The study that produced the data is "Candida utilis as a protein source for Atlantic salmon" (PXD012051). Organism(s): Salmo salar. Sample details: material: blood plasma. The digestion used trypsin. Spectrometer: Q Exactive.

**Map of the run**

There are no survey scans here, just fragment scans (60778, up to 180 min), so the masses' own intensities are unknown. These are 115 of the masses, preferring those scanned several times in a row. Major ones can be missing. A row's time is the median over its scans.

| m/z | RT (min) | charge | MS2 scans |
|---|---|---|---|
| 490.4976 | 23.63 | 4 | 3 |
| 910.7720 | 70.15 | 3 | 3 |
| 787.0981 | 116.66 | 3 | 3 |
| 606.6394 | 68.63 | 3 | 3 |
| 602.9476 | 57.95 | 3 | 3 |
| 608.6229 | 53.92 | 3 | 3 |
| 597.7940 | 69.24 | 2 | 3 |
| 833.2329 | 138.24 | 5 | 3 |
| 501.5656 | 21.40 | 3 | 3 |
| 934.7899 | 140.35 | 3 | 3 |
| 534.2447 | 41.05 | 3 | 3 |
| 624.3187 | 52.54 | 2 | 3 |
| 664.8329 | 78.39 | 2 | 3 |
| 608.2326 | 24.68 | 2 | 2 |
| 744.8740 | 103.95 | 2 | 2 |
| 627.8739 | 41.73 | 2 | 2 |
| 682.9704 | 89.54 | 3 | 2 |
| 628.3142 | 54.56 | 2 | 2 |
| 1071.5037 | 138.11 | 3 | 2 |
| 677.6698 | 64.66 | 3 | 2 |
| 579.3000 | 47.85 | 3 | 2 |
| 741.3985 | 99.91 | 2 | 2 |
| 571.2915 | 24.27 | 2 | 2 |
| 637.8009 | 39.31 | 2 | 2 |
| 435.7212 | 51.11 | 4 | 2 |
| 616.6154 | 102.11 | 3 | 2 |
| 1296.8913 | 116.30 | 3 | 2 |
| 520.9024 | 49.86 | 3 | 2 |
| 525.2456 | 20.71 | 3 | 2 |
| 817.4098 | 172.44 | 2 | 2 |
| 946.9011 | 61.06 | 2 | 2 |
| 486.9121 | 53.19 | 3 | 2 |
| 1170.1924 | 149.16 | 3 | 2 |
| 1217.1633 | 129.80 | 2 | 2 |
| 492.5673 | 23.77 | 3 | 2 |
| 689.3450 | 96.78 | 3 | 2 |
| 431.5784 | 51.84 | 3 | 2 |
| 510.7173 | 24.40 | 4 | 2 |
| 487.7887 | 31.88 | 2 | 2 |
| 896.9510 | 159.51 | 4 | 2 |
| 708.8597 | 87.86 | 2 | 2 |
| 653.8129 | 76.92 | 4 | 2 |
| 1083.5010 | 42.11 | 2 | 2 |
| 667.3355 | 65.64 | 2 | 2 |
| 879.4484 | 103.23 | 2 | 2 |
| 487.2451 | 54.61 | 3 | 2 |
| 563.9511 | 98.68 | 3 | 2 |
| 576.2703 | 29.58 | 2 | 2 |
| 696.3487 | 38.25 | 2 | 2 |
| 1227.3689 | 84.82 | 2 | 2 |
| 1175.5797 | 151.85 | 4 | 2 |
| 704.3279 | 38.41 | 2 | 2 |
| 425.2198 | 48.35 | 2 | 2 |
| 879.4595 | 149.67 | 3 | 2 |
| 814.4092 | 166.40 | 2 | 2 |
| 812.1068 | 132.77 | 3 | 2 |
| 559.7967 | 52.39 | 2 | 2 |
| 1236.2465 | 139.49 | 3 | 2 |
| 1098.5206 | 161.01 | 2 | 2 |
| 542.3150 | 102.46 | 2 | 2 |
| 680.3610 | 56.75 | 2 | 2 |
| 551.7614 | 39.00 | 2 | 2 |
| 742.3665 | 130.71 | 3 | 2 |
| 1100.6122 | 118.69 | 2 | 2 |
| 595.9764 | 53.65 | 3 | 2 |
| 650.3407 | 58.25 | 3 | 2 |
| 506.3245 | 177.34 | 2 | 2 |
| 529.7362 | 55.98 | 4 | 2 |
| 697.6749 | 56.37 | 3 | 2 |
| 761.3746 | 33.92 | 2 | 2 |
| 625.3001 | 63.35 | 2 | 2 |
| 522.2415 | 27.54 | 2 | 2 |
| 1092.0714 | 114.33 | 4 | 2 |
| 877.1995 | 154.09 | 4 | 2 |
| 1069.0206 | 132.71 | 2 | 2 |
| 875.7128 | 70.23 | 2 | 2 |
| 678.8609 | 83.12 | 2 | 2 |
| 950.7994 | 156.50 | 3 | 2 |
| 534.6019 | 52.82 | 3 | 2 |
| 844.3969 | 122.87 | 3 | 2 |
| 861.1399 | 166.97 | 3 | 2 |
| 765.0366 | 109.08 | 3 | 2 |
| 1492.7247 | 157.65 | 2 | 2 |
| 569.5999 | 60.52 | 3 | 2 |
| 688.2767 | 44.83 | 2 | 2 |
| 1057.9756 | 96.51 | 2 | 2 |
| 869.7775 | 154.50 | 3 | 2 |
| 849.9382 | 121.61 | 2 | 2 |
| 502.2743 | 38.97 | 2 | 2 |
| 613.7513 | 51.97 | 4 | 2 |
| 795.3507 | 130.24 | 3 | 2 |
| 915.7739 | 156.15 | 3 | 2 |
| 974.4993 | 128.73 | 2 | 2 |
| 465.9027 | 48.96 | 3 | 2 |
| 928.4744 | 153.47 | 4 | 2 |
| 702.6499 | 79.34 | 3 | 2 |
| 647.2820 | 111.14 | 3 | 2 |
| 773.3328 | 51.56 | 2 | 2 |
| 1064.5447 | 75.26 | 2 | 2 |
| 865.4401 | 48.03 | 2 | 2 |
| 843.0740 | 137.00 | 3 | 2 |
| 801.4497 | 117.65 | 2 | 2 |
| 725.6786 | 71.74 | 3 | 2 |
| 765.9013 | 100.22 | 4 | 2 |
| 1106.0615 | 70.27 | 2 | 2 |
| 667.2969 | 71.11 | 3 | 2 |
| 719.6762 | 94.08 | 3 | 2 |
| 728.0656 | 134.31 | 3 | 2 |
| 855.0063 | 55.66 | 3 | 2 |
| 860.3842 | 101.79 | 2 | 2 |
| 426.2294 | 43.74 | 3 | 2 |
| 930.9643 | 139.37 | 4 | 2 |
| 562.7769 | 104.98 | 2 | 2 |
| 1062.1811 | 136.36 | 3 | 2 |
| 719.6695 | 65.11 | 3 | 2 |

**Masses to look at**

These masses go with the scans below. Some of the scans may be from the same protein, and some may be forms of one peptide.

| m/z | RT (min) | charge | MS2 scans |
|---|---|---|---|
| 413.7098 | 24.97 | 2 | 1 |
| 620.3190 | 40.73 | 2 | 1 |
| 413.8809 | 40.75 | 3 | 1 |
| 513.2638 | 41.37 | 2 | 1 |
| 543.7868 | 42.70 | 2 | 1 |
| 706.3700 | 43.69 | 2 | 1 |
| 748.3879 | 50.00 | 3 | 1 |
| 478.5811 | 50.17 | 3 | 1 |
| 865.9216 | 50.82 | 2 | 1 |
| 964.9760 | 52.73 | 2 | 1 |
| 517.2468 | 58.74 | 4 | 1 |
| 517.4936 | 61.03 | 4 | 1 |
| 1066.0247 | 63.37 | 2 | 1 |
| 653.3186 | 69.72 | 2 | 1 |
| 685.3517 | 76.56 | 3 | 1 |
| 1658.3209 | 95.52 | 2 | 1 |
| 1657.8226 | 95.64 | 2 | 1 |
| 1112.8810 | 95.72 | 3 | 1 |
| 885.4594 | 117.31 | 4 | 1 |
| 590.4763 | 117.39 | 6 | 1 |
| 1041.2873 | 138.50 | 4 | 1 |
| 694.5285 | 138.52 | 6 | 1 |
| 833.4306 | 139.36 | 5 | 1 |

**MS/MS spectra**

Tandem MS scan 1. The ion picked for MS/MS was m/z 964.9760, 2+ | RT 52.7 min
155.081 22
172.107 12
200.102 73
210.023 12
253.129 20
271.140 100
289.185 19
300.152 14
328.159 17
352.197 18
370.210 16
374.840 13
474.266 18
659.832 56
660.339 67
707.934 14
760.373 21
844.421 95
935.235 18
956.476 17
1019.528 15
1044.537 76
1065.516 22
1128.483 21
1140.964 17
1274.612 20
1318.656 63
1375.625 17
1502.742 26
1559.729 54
Top candidate: QAAVGPMTESLGQGQGQAAK
Confidence: probable
From: a variant or close relative of Apolipoprotein A-II (apoa2, A0A1S3N7Q2)
Fragment ions: 289.185 (y3), 474.266 (y5), 844.421 (y9), 1044.537 (y11), 1274.612 (y13), 1502.742 (y15), 1559.729 (y16), 200.102 (b2), 271.140 (b3), 370.210 (b4), 253.129 (b3-H2O), 352.197 (b4-H2O), 172.107 (a2), 956.476 (precursor-NH3++), 155.081 (internal-GP), 328.159 (internal-GQAA)

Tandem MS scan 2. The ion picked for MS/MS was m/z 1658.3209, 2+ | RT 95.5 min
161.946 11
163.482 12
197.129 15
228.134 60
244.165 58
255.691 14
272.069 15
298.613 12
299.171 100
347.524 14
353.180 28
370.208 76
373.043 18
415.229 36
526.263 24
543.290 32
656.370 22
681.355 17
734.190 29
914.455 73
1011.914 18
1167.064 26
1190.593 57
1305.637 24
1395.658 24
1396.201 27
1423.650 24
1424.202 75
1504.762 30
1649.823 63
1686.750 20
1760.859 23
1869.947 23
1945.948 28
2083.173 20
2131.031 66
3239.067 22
Top candidate: VQAAVGPMTESLGQGQGQAAKDYIEELQGNPK as its M+1 isotope
Confidence: possible
Alternatives: VQAAVGPMTESLGEGQGQAAKDYIEELQGNPK, unlikely
From: a variant or close relative of Apolipoprotein A-II (apoa2, A0A1S3N7Q2), if the peptide is right
Fragment ions for the leading candidate: 244.165 (y2), 415.229 (y4), 543.290 (y5), 656.370 (y6), 914.455 (y8), 1190.593 (y10), 1305.637 (y11), 1504.762 (y13), 1760.859 (y16), 1945.948 (y18), 2131.031 (y20), 228.134 (b2), 299.171 (b3), 370.208 (b4), 526.263 (y5-NH3), 353.180 (b4-NH3)

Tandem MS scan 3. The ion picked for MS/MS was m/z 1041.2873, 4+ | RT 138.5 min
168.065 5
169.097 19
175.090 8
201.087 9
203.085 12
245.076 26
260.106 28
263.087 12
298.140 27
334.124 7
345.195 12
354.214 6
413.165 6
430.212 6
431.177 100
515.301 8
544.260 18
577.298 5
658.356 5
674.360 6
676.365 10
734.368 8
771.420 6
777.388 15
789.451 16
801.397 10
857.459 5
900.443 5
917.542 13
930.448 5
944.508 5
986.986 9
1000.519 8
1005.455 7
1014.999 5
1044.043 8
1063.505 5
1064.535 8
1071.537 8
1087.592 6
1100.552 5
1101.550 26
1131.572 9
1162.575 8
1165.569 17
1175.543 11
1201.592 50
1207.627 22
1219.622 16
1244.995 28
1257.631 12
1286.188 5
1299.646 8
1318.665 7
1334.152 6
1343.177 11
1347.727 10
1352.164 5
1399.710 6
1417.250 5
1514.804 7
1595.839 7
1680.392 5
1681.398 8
Top candidate: MAGLGLYGHYVRPHVGTYLDEAITSIKGYLDKVLPAED
Confidence: probable
From: a variant or close relative of Apolipoprotein A-II (apoa2, A0A1S3N7Q2)
Fragment ions: 263.087 (y2), 334.124 (y3), 431.177 (y4), 544.260 (y5), 771.420 (y7), 1219.622 (y11), 1347.727 (y12), 674.360 (y12++), 1244.995 (y33+++), 203.085 (b2), 260.106 (b3), 430.212 (b5), 900.443 (b9), 1063.505 (b10), 1162.575 (b11), 1318.665 (b12), 986.986 (b18++), 734.368 (b20+++), 1165.569 (b21++), 777.388 (b21+++), 1257.631 (b23++), 245.076 (y2-H2O), 413.165 (y4-H2O), 1201.592 (y11-H2O), 1299.646 (b24-NH3++), 1343.177 (b25-NH3++), 1399.710 (b26-NH3++), 175.090 (a2), 169.097 (internal-PA), 201.087 (internal-EA), 298.140 (internal-PAE)

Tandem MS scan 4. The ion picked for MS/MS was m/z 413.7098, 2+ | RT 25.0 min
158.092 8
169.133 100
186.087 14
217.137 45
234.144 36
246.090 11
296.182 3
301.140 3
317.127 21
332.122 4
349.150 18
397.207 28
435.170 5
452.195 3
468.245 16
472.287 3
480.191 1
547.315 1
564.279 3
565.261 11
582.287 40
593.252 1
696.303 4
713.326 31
Top candidate: LMNAYSK
Confidence: confident
From: Apolipoprotein A-II (apoa2, A0A1S3N7Q2)
Fragment ions: 234.144 (y2), 397.207 (y3), 468.245 (y4), 582.287 (y5), 713.326 (y6), 564.279 (y5-H2O), 565.261 (y5-NH3), 696.303 (y6-NH3), 217.137 (a2), 158.092 (internal-NA-CO), 186.087 (internal-NA), 246.090 (internal-MN), 317.127 (internal-MNA), 349.150 (internal-NAY), 480.191 (internal-MNAY)

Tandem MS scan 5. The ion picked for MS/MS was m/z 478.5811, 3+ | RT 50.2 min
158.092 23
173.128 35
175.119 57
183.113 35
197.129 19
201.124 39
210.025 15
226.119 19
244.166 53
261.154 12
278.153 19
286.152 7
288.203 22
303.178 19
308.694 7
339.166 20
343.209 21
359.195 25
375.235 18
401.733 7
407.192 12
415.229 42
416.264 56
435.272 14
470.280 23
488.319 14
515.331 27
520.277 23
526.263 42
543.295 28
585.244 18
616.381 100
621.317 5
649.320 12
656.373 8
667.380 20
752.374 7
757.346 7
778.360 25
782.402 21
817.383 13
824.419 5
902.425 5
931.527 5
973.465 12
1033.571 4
Top candidate: KDYIEELQGNPK
Confidence: confident
From: Apolipoprotein A-II (apoa2, A0A1S3N7Q2)
Fragment ions: 244.166 (y2), 415.229 (y4), 543.295 (y5), 656.373 (y6), 407.192 (b3), 520.277 (b4), 649.320 (b5), 778.360 (b6), 526.263 (y5-NH3), 226.119 (b2-H2O)

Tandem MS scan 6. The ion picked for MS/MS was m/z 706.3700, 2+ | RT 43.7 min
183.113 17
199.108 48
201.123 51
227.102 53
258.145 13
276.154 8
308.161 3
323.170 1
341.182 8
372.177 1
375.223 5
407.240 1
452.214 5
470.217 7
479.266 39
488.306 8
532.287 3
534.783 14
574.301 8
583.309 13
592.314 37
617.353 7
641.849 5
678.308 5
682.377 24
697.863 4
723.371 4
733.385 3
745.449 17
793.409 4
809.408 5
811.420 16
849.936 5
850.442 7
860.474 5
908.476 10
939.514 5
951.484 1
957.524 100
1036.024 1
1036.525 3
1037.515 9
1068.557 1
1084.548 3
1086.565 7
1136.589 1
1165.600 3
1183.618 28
Top candidate: EVPEPDKELVEK
Confidence: confident
From: Apolipoprotein A-II (apoa2, A0A1S3N7Q2)
Fragment ions: 276.154 (y2), 375.223 (y3), 488.306 (y4), 617.353 (y5), 745.449 (y6), 860.474 (y7), 957.524 (y8), 479.266 (y8++), 1086.565 (y9), 1183.618 (y10), 592.314 (y10++), 641.849 (y11++), 1037.515 (b9), 1136.589 (b10), 258.145 (y2-H2O), 939.514 (y8-H2O), 1068.557 (y9-H2O), 534.783 (y9-H2O++), 1165.600 (y10-H2O), 583.309 (y10-H2O++), 308.161 (b3-H2O), 201.123 (a2), 697.863 (precursor-NH3++), 199.108 (internal-PE-CO), 227.102 (internal-PE), 341.182 (internal-PDK), 682.377 (internal-PDKELV)

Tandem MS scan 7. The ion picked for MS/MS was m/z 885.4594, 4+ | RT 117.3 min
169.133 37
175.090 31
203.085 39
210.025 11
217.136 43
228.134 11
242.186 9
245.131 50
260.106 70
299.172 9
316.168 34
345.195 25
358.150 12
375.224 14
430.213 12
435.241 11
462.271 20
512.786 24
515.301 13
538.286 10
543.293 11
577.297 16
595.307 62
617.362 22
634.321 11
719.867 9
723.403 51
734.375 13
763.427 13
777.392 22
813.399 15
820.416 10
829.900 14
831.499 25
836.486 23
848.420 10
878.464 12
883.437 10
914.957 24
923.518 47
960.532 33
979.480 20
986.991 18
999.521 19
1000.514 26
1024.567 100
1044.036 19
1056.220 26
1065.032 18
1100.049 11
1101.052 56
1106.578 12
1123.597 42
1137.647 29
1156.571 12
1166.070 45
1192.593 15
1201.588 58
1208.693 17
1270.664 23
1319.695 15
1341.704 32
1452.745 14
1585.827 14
Top candidate: MAGLGLYGHYVRPHVGTYLDEAITSIKGYLDK as its M+1 isotope
Confidence: likely
Alternatives: MAGLGLYGHYVR[Deamidated]PHVGTYLDEAITSIKGYLDK, unlikely
From: a variant or close relative of Apolipoprotein A-II (apoa2, A0A1S3N7Q2)
Fragment ions for the leading candidate: 375.224 (y3), 538.286 (y4), 595.307 (y5), 723.403 (y6), 836.486 (y7), 923.518 (y8), 1024.567 (y9), 512.786 (y9++), 1137.647 (y10), 1208.693 (y11), 1452.745 (y13), 1319.695 (y23++), 203.085 (b2), 260.106 (b3), 430.213 (b5), 543.293 (b6), 986.991 (b18++), 1101.052 (b20++), 734.375 (b20+++), 777.392 (b21+++), 577.297 (y5-H2O), 1156.571 (b21-H2O++), 175.090 (a2), 515.301 (a6), 228.134 (internal-GLG), 242.186 (internal-IK), 299.172 (internal-AGLG), 358.150 (internal-YGH), 462.271 (internal-IKGY)

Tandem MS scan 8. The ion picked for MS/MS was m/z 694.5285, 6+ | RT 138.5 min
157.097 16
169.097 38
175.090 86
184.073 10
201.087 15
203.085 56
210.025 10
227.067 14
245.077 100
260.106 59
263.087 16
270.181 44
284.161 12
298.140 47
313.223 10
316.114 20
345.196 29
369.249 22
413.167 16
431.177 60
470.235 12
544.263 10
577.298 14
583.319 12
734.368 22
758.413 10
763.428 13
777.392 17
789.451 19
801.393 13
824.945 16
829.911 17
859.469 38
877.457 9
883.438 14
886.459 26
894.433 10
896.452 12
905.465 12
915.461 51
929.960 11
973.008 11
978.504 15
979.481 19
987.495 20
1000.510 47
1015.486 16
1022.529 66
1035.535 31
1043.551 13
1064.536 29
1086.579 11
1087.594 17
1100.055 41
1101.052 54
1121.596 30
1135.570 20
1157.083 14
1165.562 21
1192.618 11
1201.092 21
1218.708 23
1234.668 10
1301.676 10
The same neutral mass as scan 3, at another charge and at about the same time. Recurring here: that scan's b2, b3, b20+++, b21++, b21+++, y2, y4 and y5.
Top candidate: MAGLGLYGHYVRPHVGTYLDEAITSIKGYLDKVLPAED
Confidence: probable
From: a variant or close relative of Apolipoprotein A-II (apoa2, A0A1S3N7Q2)
Fragment ions: 263.087 (y2), 431.177 (y4), 544.263 (y5), 886.459 (y8), 824.945 (y15++), 1301.676 (y35+++), 203.085 (b2), 260.106 (b3), 905.465 (b17++), 1043.551 (b19++), 1101.052 (b20++), 734.368 (b20+++), 1165.562 (b21++), 777.392 (b21+++), 1201.092 (b22++), 245.077 (y2-H2O), 316.114 (y3-H2O), 413.167 (y4-H2O), 973.008 (y18-NH3++), 1086.579 (y20-H2O++), 896.452 (b17-H2O++), 175.090 (a2), 157.097 (internal-VG), 169.097 (internal-PA), 201.087 (internal-EA), 298.140 (internal-PAE)

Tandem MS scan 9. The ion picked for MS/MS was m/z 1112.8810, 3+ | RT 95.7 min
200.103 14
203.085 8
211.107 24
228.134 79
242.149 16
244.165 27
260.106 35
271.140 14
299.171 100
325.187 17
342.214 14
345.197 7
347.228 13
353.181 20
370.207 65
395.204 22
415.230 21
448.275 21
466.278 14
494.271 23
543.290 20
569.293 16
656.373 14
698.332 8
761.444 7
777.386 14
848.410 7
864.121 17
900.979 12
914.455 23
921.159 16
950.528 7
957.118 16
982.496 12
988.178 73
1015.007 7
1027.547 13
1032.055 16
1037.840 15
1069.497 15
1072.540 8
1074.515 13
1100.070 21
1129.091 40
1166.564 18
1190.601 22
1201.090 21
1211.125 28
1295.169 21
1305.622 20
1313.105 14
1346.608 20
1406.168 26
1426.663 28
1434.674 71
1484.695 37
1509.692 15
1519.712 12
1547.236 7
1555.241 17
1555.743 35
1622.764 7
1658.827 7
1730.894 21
Top candidate: VQAAVGPMTESLGQGQGQAAKDYIEELQGNPK and a sodium ion in place of a proton (+21.982 Da), position not fixed by the fragments
Confidence: possible
From: a variant or close relative of Apolipoprotein A-II (apoa2, A0A1S3N7Q2), if the peptide is right
Fragment ions: 244.165 (y2), 415.230 (y4), 543.290 (y5), 656.373 (y6), 914.455 (y8), 1027.547 (y9), 1190.601 (y10), 1305.622 (y11), 1406.168 (y26++), 1434.674 (y27++), 1519.712 (y29++), 1555.241 (y30++), 228.134 (b2), 299.171 (b3), 370.207 (b4), 1547.236 (b30++), 211.107 (b2-NH3), 353.181 (b4-NH3), 342.214 (a4), 200.103 (internal-QA), 242.149 (internal-LQ), 271.140 (internal-QAA), 325.187 (internal-AVGP), 1555.743 (y30++ M+1)

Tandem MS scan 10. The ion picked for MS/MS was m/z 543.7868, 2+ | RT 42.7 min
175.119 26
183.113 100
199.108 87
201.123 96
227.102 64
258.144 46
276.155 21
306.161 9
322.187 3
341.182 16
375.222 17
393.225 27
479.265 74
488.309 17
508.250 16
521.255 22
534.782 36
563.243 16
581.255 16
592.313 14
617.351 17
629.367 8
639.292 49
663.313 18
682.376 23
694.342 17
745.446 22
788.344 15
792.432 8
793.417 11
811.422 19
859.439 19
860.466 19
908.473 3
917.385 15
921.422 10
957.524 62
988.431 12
Against scan 6, the neutral mass is about 325.17 Da lighter. Recurring here: that scan's y2, y3, y4, y5, y6, y7, y8 and y8++. Shifted by that mass: that scan's b10 to 811.422 (b7 here).
Top candidate: EPDKELVEK
Confidence: confident
From: Apolipoprotein A-II (apoa2, A0A1S3N7Q2)
Fragment ions: 276.155 (y2), 375.222 (y3), 488.309 (y4), 617.351 (y5), 745.446 (y6), 860.466 (y7), 957.524 (y8), 479.265 (y8++), 227.102 (b2), 811.422 (b7), 258.144 (y2-H2O), 581.255 (b5-H2O), 694.342 (b6-H2O), 793.417 (b7-H2O), 199.108 (a2), 534.782 (precursor-H2O++), 341.182 (internal-PDK), 682.376 (internal-PDKELV)

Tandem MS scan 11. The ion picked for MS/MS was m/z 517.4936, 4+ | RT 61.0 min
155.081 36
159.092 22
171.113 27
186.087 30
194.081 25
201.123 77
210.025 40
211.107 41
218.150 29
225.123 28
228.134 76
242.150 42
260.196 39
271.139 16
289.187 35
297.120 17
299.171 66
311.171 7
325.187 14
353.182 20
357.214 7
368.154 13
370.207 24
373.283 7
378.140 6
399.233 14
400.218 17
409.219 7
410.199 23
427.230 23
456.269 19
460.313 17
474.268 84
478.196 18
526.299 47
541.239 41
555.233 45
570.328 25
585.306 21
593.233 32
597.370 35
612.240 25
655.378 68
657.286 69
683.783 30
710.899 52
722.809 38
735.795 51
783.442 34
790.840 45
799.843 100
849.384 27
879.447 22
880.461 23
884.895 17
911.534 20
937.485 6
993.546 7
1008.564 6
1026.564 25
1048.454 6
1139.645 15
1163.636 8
Top candidate: VQAAVGPMTESLGEGQGQAAK and a calcium ion in place of two protons (+37.947 Da), position not fixed by the fragments
Confidence: probable
From: Apolipoprotein A-II (apoa2, A0A1S3N7Q2)
Fragment ions: 218.150 (y2), 289.187 (y3), 474.268 (y5), 657.286 (y13++), 722.809 (y14++), 799.843 (y16++), 849.384 (y17++), 884.895 (y18++), 228.134 (b2), 299.171 (b3), 370.207 (b4), 526.299 (b6), 201.123 (y2-NH3), 399.233 (y4-H2O), 400.218 (y4-NH3), 790.840 (y16-H2O++), 211.107 (b2-NH3), 353.182 (b4-NH3), 155.081 (internal-GP), 171.113 (internal-AV), 186.087 (internal-GQ), 242.150 (internal-AAV), 271.139 (internal-QAA), 325.187 (internal-AVGP)

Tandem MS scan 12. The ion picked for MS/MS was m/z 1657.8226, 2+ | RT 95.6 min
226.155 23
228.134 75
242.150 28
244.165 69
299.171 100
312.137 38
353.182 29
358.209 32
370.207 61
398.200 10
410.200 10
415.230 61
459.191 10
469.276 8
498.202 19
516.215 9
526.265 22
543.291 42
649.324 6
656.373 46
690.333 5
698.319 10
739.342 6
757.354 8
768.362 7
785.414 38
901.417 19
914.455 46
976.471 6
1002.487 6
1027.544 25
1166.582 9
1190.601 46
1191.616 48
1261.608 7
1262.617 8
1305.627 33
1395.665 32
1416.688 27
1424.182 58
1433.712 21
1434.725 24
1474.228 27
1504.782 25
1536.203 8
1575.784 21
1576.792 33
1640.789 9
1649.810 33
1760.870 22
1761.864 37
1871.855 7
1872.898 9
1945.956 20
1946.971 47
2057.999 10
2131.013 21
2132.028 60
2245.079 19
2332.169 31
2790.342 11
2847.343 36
Compared with scan 5, the neutral mass is about 1880.91 Da heavier. The peaks in common include that scan's y2, y4, y5 and y6.
Top candidate: VQAAVGPMTESLGQGQGQAAKDYIEELQGNPK
Confidence: confident
From: a variant or close relative of Apolipoprotein A-II (apoa2, A0A1S3N7Q2)
Fragment ions: 244.165 (y2), 358.209 (y3), 415.230 (y4), 543.291 (y5), 656.373 (y6), 785.414 (y7), 914.455 (y8), 1027.544 (y9), 1190.601 (y10), 1305.627 (y11), 1433.712 (y12), 1575.784 (y14), 1760.870 (y16), 1945.956 (y18), 2131.013 (y20), 228.134 (b2), 299.171 (b3), 370.207 (b4), 469.276 (b5), 226.155 (y2-H2O), 398.200 (y4-NH3), 526.265 (y5-NH3), 1416.688 (y12-NH3), 353.182 (b4-NH3), 1166.582 (b12-H2O), 242.150 (internal-LQ), 459.191 (internal-PMTE), 1434.725 (y12 M+1), 1576.792 (y14 M+1), 1761.864 (y16 M+1), 1946.971 (y18 M+1)

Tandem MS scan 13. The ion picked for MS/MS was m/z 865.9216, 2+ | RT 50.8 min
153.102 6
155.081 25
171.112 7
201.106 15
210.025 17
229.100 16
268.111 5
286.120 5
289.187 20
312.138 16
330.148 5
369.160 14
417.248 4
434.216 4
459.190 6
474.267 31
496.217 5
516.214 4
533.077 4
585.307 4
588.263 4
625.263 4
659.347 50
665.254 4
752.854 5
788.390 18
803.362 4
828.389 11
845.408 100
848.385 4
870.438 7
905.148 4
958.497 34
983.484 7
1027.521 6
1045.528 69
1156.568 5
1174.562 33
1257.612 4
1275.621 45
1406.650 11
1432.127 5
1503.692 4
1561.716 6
Top candidate: AVGPMTESLGEGQGQAAK
Confidence: confident
From: Apolipoprotein A-II (apoa2, A0A1S3N7Q2)
Fragment ions: 289.187 (y3), 417.248 (y4), 474.267 (y5), 659.347 (y7), 788.390 (y8), 845.408 (y9), 958.497 (y10), 1045.528 (y11), 1174.562 (y12), 1275.621 (y13), 1406.650 (y14), 1503.692 (y15), 171.112 (b2), 585.307 (y6-NH3), 828.389 (y9-NH3), 1027.521 (y11-H2O), 1156.568 (y12-H2O), 1257.612 (y13-H2O), 153.102 (b2-H2O), 155.081 (internal-GP), 201.106 (internal-PM-CO), 229.100 (internal-PM), 286.120 (internal-GPM), 312.138 (internal-PMT-H2O), 330.148 (internal-PMT), 459.190 (internal-PMTE)

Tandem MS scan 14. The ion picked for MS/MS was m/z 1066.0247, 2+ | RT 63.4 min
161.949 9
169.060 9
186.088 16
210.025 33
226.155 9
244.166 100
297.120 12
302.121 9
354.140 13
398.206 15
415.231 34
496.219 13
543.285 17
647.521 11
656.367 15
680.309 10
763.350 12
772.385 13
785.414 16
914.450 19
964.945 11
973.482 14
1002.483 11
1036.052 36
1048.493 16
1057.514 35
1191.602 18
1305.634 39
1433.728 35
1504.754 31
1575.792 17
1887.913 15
Against scan 5, this peptide measures about 697.31 Da heavier. Shared peaks include scan 5's y2, y4, y5 and y6.
Top candidate: GQGQGQAAKDYIEELQGNPK
Confidence: confident
From: a variant or close relative of Apolipoprotein A-II (apoa2, A0A1S3N7Q2)
Fragment ions: 244.166 (y2), 415.231 (y4), 543.285 (y5), 656.367 (y6), 785.414 (y7), 914.450 (y8), 1305.634 (y11), 1433.728 (y12), 1504.754 (y13), 1575.792 (y14), 973.482 (y18++), 186.088 (b2), 1887.913 (b18), 226.155 (y2-H2O), 398.206 (y4-NH3), 169.060 (b2-NH3), 354.140 (b4-NH3), 680.309 (b8-H2O), 1057.514 (precursor-NH3++)

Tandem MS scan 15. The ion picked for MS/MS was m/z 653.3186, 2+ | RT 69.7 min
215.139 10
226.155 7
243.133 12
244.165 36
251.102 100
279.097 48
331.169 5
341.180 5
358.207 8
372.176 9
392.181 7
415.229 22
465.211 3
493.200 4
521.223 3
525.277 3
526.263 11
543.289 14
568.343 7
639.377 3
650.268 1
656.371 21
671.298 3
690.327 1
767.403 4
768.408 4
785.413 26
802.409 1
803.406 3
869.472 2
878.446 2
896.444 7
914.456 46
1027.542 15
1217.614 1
Compared with scan 5, the neutral mass is about 128.10 Da lighter. The peaks in common include that scan's y2, y4, y5 and y6. Moved by the same mass: scan 5's b3 to 279.097 (b2 here), b4 to 392.181 (b3 here), b5 to 521.223 (b4 here), b6 to 650.268 (b5 here).
Top candidate: DYIEELQGNPK
Confidence: confident
From: Apolipoprotein A-II (apoa2, A0A1S3N7Q2)
Fragment ions: 244.165 (y2), 358.207 (y3), 415.229 (y4), 543.289 (y5), 656.371 (y6), 785.413 (y7), 914.456 (y8), 1027.542 (y9), 279.097 (b2), 392.181 (b3), 521.223 (b4), 650.268 (b5), 226.155 (y2-H2O), 341.180 (y3-NH3), 526.263 (y5-NH3), 767.403 (y7-H2O), 896.444 (y8-H2O), 251.102 (a2), 215.139 (internal-IE-CO), 243.133 (internal-IE), 372.176 (internal-IEE)

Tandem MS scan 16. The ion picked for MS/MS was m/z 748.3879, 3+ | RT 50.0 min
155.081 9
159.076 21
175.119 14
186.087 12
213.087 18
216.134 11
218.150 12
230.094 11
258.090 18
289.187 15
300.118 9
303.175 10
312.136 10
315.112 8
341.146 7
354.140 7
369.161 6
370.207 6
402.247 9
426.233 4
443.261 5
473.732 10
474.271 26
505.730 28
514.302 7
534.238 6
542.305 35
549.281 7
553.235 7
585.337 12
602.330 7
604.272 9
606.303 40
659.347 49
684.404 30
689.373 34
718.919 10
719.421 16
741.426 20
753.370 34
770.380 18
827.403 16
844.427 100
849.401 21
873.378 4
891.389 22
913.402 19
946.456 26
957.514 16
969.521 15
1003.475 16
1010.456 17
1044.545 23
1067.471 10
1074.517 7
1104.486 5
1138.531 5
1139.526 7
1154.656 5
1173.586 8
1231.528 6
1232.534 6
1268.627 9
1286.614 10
Compared with scan 1, this peptide measures about 314.20 Da heavier. Recurring here: that scan's y3, y5, y9 and y11. Shifted by that mass: scan 1's b2 to 514.302 (b5 here), b3 to 585.337 (b6 here), b4 to 684.404 (b7 here).
Top candidate: SKVQAAVGPMTESLGQGQGQAAK
Confidence: confident
From: a variant or close relative of Apolipoprotein A-II (apoa2, A0A1S3N7Q2)
Fragment ions: 218.150 (y2), 289.187 (y3), 474.271 (y5), 602.330 (y6), 659.347 (y7), 844.427 (y9), 957.514 (y10), 1044.545 (y11), 1173.586 (y12), 216.134 (b2), 443.261 (b4), 514.302 (b5), 585.337 (b6), 684.404 (b7), 741.426 (b8), 969.521 (b10), 770.380 (y8-NH3), 827.403 (y9-NH3), 426.233 (b4-NH3), 1268.627 (b13-H2O), 155.081 (internal-GP), 186.087 (internal-GQ), 370.207 (internal-VQAA)

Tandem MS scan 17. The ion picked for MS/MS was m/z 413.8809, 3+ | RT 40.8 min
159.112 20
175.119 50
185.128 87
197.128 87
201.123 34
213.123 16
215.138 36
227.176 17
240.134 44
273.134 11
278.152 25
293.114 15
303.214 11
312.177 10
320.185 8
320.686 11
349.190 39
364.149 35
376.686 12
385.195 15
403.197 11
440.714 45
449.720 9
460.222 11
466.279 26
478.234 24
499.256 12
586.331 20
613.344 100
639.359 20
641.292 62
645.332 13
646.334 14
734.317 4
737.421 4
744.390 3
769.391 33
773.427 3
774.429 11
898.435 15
Top candidate: ELVEKYEAMK
Confidence: confident
From: Apolipoprotein A-II (apoa2, A0A1S3N7Q2)
Fragment ions: 278.152 (y2), 349.190 (y3), 478.234 (y4), 641.292 (y5), 769.391 (y6), 385.195 (y6++), 898.435 (y7), 449.720 (y7++), 499.256 (y8++), 460.222 (y4-H2O), 376.686 (y6-NH3++), 440.714 (y7-H2O++), 744.390 (b6-H2O), 215.138 (a2), 364.149 (internal-YEA)

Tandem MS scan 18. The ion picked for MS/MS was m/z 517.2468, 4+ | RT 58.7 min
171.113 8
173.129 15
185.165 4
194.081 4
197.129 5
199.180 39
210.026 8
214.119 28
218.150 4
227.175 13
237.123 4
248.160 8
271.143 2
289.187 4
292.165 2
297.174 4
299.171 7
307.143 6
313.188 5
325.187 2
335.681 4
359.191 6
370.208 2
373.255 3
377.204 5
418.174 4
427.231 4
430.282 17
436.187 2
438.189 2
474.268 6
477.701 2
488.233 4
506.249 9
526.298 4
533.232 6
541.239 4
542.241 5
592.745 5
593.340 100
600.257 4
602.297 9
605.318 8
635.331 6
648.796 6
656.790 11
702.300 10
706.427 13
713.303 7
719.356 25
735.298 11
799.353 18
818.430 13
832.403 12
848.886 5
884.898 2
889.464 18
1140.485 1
Top candidate: VQAAVGPMTESLGQGQGQAAK plus a calcium ion in place of two protons (+37.947 Da), site not determined
Confidence: possible
From: a variant or close relative of Apolipoprotein A-II (apoa2, A0A1S3N7Q2), if the peptide is right
Fragment ions: 218.150 (y2), 289.187 (y3), 474.268 (y5), 656.790 (y13++), 799.353 (y16++), 848.886 (y17++), 299.171 (b3), 370.208 (b4), 526.298 (b6), 713.303 (y14-H2O++)

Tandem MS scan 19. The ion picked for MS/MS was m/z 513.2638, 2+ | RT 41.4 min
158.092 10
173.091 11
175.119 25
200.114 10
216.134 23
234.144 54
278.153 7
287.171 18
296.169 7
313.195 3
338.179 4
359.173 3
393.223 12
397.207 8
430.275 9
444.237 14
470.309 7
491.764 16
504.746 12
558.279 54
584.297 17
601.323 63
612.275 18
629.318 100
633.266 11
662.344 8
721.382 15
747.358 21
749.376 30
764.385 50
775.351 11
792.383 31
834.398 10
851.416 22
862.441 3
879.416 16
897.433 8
Top candidate: [Carbamyl]-RLMNAYSK
Confidence: probable
From: Apolipoprotein A-II (apoa2, A0A1S3N7Q2)
Fragment ions: 234.144 (y2), 397.207 (y3), 200.114 (b1), 313.195 (b2), 444.237 (b3), 558.279 (b4), 629.318 (b5), 792.383 (b6), 879.416 (b7), 216.134 (y2-H2O), 296.169 (b2-NH3), 775.351 (b6-NH3), 601.323 (a5), 764.385 (a6), 851.416 (a7), 504.746 (precursor-NH3++), 359.173 (internal-LMN)

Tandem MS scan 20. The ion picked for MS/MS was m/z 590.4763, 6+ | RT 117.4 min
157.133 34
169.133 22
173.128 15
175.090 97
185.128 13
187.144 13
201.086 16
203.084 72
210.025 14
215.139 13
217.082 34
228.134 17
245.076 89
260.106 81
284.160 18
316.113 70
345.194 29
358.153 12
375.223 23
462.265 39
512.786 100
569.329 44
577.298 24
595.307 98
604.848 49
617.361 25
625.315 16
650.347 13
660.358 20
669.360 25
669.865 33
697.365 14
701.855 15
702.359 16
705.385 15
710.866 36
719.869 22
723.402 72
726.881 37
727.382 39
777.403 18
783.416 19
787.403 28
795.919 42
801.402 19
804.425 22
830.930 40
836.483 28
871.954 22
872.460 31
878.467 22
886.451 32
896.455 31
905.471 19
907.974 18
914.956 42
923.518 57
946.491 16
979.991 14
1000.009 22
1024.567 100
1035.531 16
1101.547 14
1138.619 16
Relative to scan 3, the neutral mass is about 624.31 Da lighter. Recurring here: scan 3's b2 and b3. Shifted by that mass: that scan's y11 to 595.307 (y5 here).
Top candidate: MAGLGLYGHYVRPHVGTYLDEAITSIKGYLDK
Confidence: probable
From: a variant or close relative of Apolipoprotein A-II (apoa2, A0A1S3N7Q2)
Fragment ions: 375.223 (y3), 595.307 (y5), 723.402 (y6), 836.483 (y7), 923.518 (y8), 462.265 (y8++), 1024.567 (y9), 512.786 (y9++), 569.329 (y10++), 604.848 (y11++), 726.881 (y13++), 783.416 (y14++), 203.084 (b2), 260.106 (b3), 905.471 (b17++), 577.298 (y5-H2O), 705.385 (y6-H2O), 660.358 (y12-H2O++), 896.455 (b17-H2O++), 175.090 (a2), 157.133 (internal-AI-CO), 185.128 (internal-AI), 187.144 (internal-IT-CO), 201.086 (internal-EA), 215.139 (internal-IT), 217.082 (internal-DE-CO), 228.134 (internal-GLG), 245.076 (internal-DE), 316.113 (internal-DEA), 358.153 (internal-YGH), 727.382 (y13++ M+1)

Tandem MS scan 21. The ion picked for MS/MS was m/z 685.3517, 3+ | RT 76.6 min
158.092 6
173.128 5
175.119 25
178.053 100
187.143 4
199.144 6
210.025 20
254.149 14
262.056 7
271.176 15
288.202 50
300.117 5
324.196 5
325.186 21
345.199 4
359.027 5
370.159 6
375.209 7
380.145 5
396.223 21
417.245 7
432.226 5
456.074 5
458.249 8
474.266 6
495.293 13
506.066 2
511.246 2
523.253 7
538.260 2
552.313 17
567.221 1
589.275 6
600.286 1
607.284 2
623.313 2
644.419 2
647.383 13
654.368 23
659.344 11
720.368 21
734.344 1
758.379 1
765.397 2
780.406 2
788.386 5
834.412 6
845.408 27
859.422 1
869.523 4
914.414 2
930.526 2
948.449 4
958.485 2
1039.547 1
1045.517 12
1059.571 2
Top candidate: [Delta:H(2)C(2)]-VQAAVGPMTESLGQGQGQAAK
Confidence: possible
From: a variant or close relative of Apolipoprotein A-II (apoa2, A0A1S3N7Q2), if the peptide is right
Fragment ions: 417.245 (y4), 474.266 (y5), 659.344 (y7), 254.149 (b2), 325.186 (b3), 396.223 (b4), 495.293 (b5), 552.313 (b6), 780.406 (b8), 271.176 (y3-H2O)

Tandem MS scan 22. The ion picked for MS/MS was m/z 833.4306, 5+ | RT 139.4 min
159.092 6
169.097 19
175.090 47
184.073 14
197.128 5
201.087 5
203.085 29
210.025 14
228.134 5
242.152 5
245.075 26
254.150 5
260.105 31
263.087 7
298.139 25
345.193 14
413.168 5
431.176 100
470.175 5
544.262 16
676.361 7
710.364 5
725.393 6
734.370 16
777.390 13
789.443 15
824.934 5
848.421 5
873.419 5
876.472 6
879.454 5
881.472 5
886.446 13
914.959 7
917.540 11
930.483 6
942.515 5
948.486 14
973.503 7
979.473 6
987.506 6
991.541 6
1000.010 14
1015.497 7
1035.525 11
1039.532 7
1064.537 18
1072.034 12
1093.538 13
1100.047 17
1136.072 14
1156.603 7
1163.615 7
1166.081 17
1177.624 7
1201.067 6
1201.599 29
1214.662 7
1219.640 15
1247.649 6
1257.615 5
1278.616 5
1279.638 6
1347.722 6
Top candidate: MAGLGLYGHYVRPHVGTYLDEAITSIKGYLDKVLPAED as its M+1 isotope
Confidence: unlikely
Alternatives: MAGLGLYGHYVR[Deamidated]PHVGTYLDEAITSIKGYLDKVLPAED, unlikely
From: a variant or close relative of Apolipoprotein A-II (apoa2, A0A1S3N7Q2), if the peptide is right
Fragment ions for the leading candidate: 263.087 (y2), 431.176 (y4), 544.262 (y5), 886.446 (y8), 1219.640 (y11), 1347.722 (y12), 824.934 (y15++), 881.472 (y16++), 203.085 (b2), 260.105 (b3), 734.370 (b20+++), 777.390 (b21+++), 1257.615 (b23++), 245.075 (y2-H2O), 413.168 (y4-H2O), 1201.599 (y11-H2O), 1247.649 (y23-NH3++), 175.090 (a2), 169.097 (internal-PA), 201.087 (internal-EA), 228.134 (internal-GLG), 242.152 (internal-AGL), 298.139 (internal-PAE)

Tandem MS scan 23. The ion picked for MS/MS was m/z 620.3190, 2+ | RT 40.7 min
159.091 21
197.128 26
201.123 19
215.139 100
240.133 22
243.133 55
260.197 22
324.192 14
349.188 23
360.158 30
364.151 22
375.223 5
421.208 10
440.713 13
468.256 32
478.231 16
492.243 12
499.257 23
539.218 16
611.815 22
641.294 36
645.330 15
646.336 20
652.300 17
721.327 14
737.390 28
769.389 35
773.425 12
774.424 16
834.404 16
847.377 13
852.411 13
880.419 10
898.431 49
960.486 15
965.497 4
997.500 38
The same neutral mass as scan 17, at another charge and at about the same time. Shared peaks include scan 17's y3, y4, y5, y6, y7 and y8++.
Top candidate: ELVEKYEAMK
Confidence: confident
From: Apolipoprotein A-II (apoa2, A0A1S3N7Q2)
Fragment ions: 349.188 (y3), 478.231 (y4), 641.294 (y5), 769.389 (y6), 898.431 (y7), 997.500 (y8), 499.257 (y8++), 243.133 (b2), 880.419 (y7-H2O), 440.713 (y7-H2O++), 324.192 (b3-H2O), 215.139 (a2), 364.151 (internal-YEA), 421.208 (internal-EKY), 492.243 (internal-KYEA)

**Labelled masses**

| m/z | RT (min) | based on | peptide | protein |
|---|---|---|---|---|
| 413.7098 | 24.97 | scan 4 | LMNAYSK | apoa2 |
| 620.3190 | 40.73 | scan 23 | ELVEKYEAMK | apoa2 |
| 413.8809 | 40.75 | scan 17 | ELVEKYEAMK | apoa2 |
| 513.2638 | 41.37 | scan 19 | [Carbamyl]-RLMNAYSK | apoa2 |
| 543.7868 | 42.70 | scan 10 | EPDKELVEK | apoa2 |
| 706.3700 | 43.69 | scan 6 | EVPEPDKELVEK | apoa2 |
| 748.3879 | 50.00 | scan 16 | SKVQAAVGPMTESLGQGQGQAAK | a variant or close relative of apoa2 |
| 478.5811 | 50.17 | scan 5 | KDYIEELQGNPK | apoa2 |
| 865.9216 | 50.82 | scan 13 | AVGPMTESLGEGQGQAAK | apoa2 |
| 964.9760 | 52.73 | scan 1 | QAAVGPMTESLGQGQGQAAK | a variant or close relative of apoa2 |
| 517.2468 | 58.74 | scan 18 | VQAAVGPMTESLGQGQGQAAK plus a calcium ion in place of two protons (+37.947 Da), site not determined (only a guess) | a variant or close relative of apoa2, if the peptide is right |
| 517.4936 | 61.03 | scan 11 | VQAAVGPMTESLGEGQGQAAK with a calcium ion in place of two protons (+37.947 Da) (unlocalised) | apoa2 |
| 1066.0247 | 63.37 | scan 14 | GQGQGQAAKDYIEELQGNPK | a variant or close relative of apoa2 |
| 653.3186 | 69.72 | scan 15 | DYIEELQGNPK | apoa2 |
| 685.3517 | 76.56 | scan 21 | [Delta:H(2)C(2)]-VQAAVGPMTESLGQGQGQAAK (only a guess) | a variant or close relative of apoa2, if the peptide is right |
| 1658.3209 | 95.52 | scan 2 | VQAAVGPMTESLGQGQGQAAKDYIEELQGNPK as its M+1 isotope (uncertain) | a variant or close relative of apoa2, if the peptide is right |
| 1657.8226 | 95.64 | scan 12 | VQAAVGPMTESLGQGQGQAAKDYIEELQGNPK | a variant or close relative of apoa2 |
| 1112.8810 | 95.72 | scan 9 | VQAAVGPMTESLGQGQGQAAKDYIEELQGNPK, carrying a sodium ion in place of a proton (+21.982 Da) at an undetermined site (only a guess) | a variant or close relative of apoa2, if the peptide is right |
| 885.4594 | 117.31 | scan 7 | MAGLGLYGHYVRPHVGTYLDEAITSIKGYLDK as its M+1 isotope (uncertain) | a variant or close relative of apoa2 |
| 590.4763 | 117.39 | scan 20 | MAGLGLYGHYVRPHVGTYLDEAITSIKGYLDK | a variant or close relative of apoa2 |
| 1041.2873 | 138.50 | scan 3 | MAGLGLYGHYVRPHVGTYLDEAITSIKGYLDKVLPAED | a variant or close relative of apoa2 |
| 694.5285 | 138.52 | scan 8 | MAGLGLYGHYVRPHVGTYLDEAITSIKGYLDKVLPAED | a variant or close relative of apoa2 |
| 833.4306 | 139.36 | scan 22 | MAGLGLYGHYVRPHVGTYLDEAITSIKGYLDKVLPAED as its M+1 isotope (only a guess) | a variant or close relative of apoa2, if the peptide is right |

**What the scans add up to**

- Scans 1, 3, 4, 5, 6, 7, 8, 10, 11, 12, 13, 14, 15, 16, 17, 19, 20 and 23: 15 peptides of Apolipoprotein A-II (apoa2, A0A1S3N7Q2) or of its close relatives. Scans 2, 9, 18, 21 and 22 may belong here too.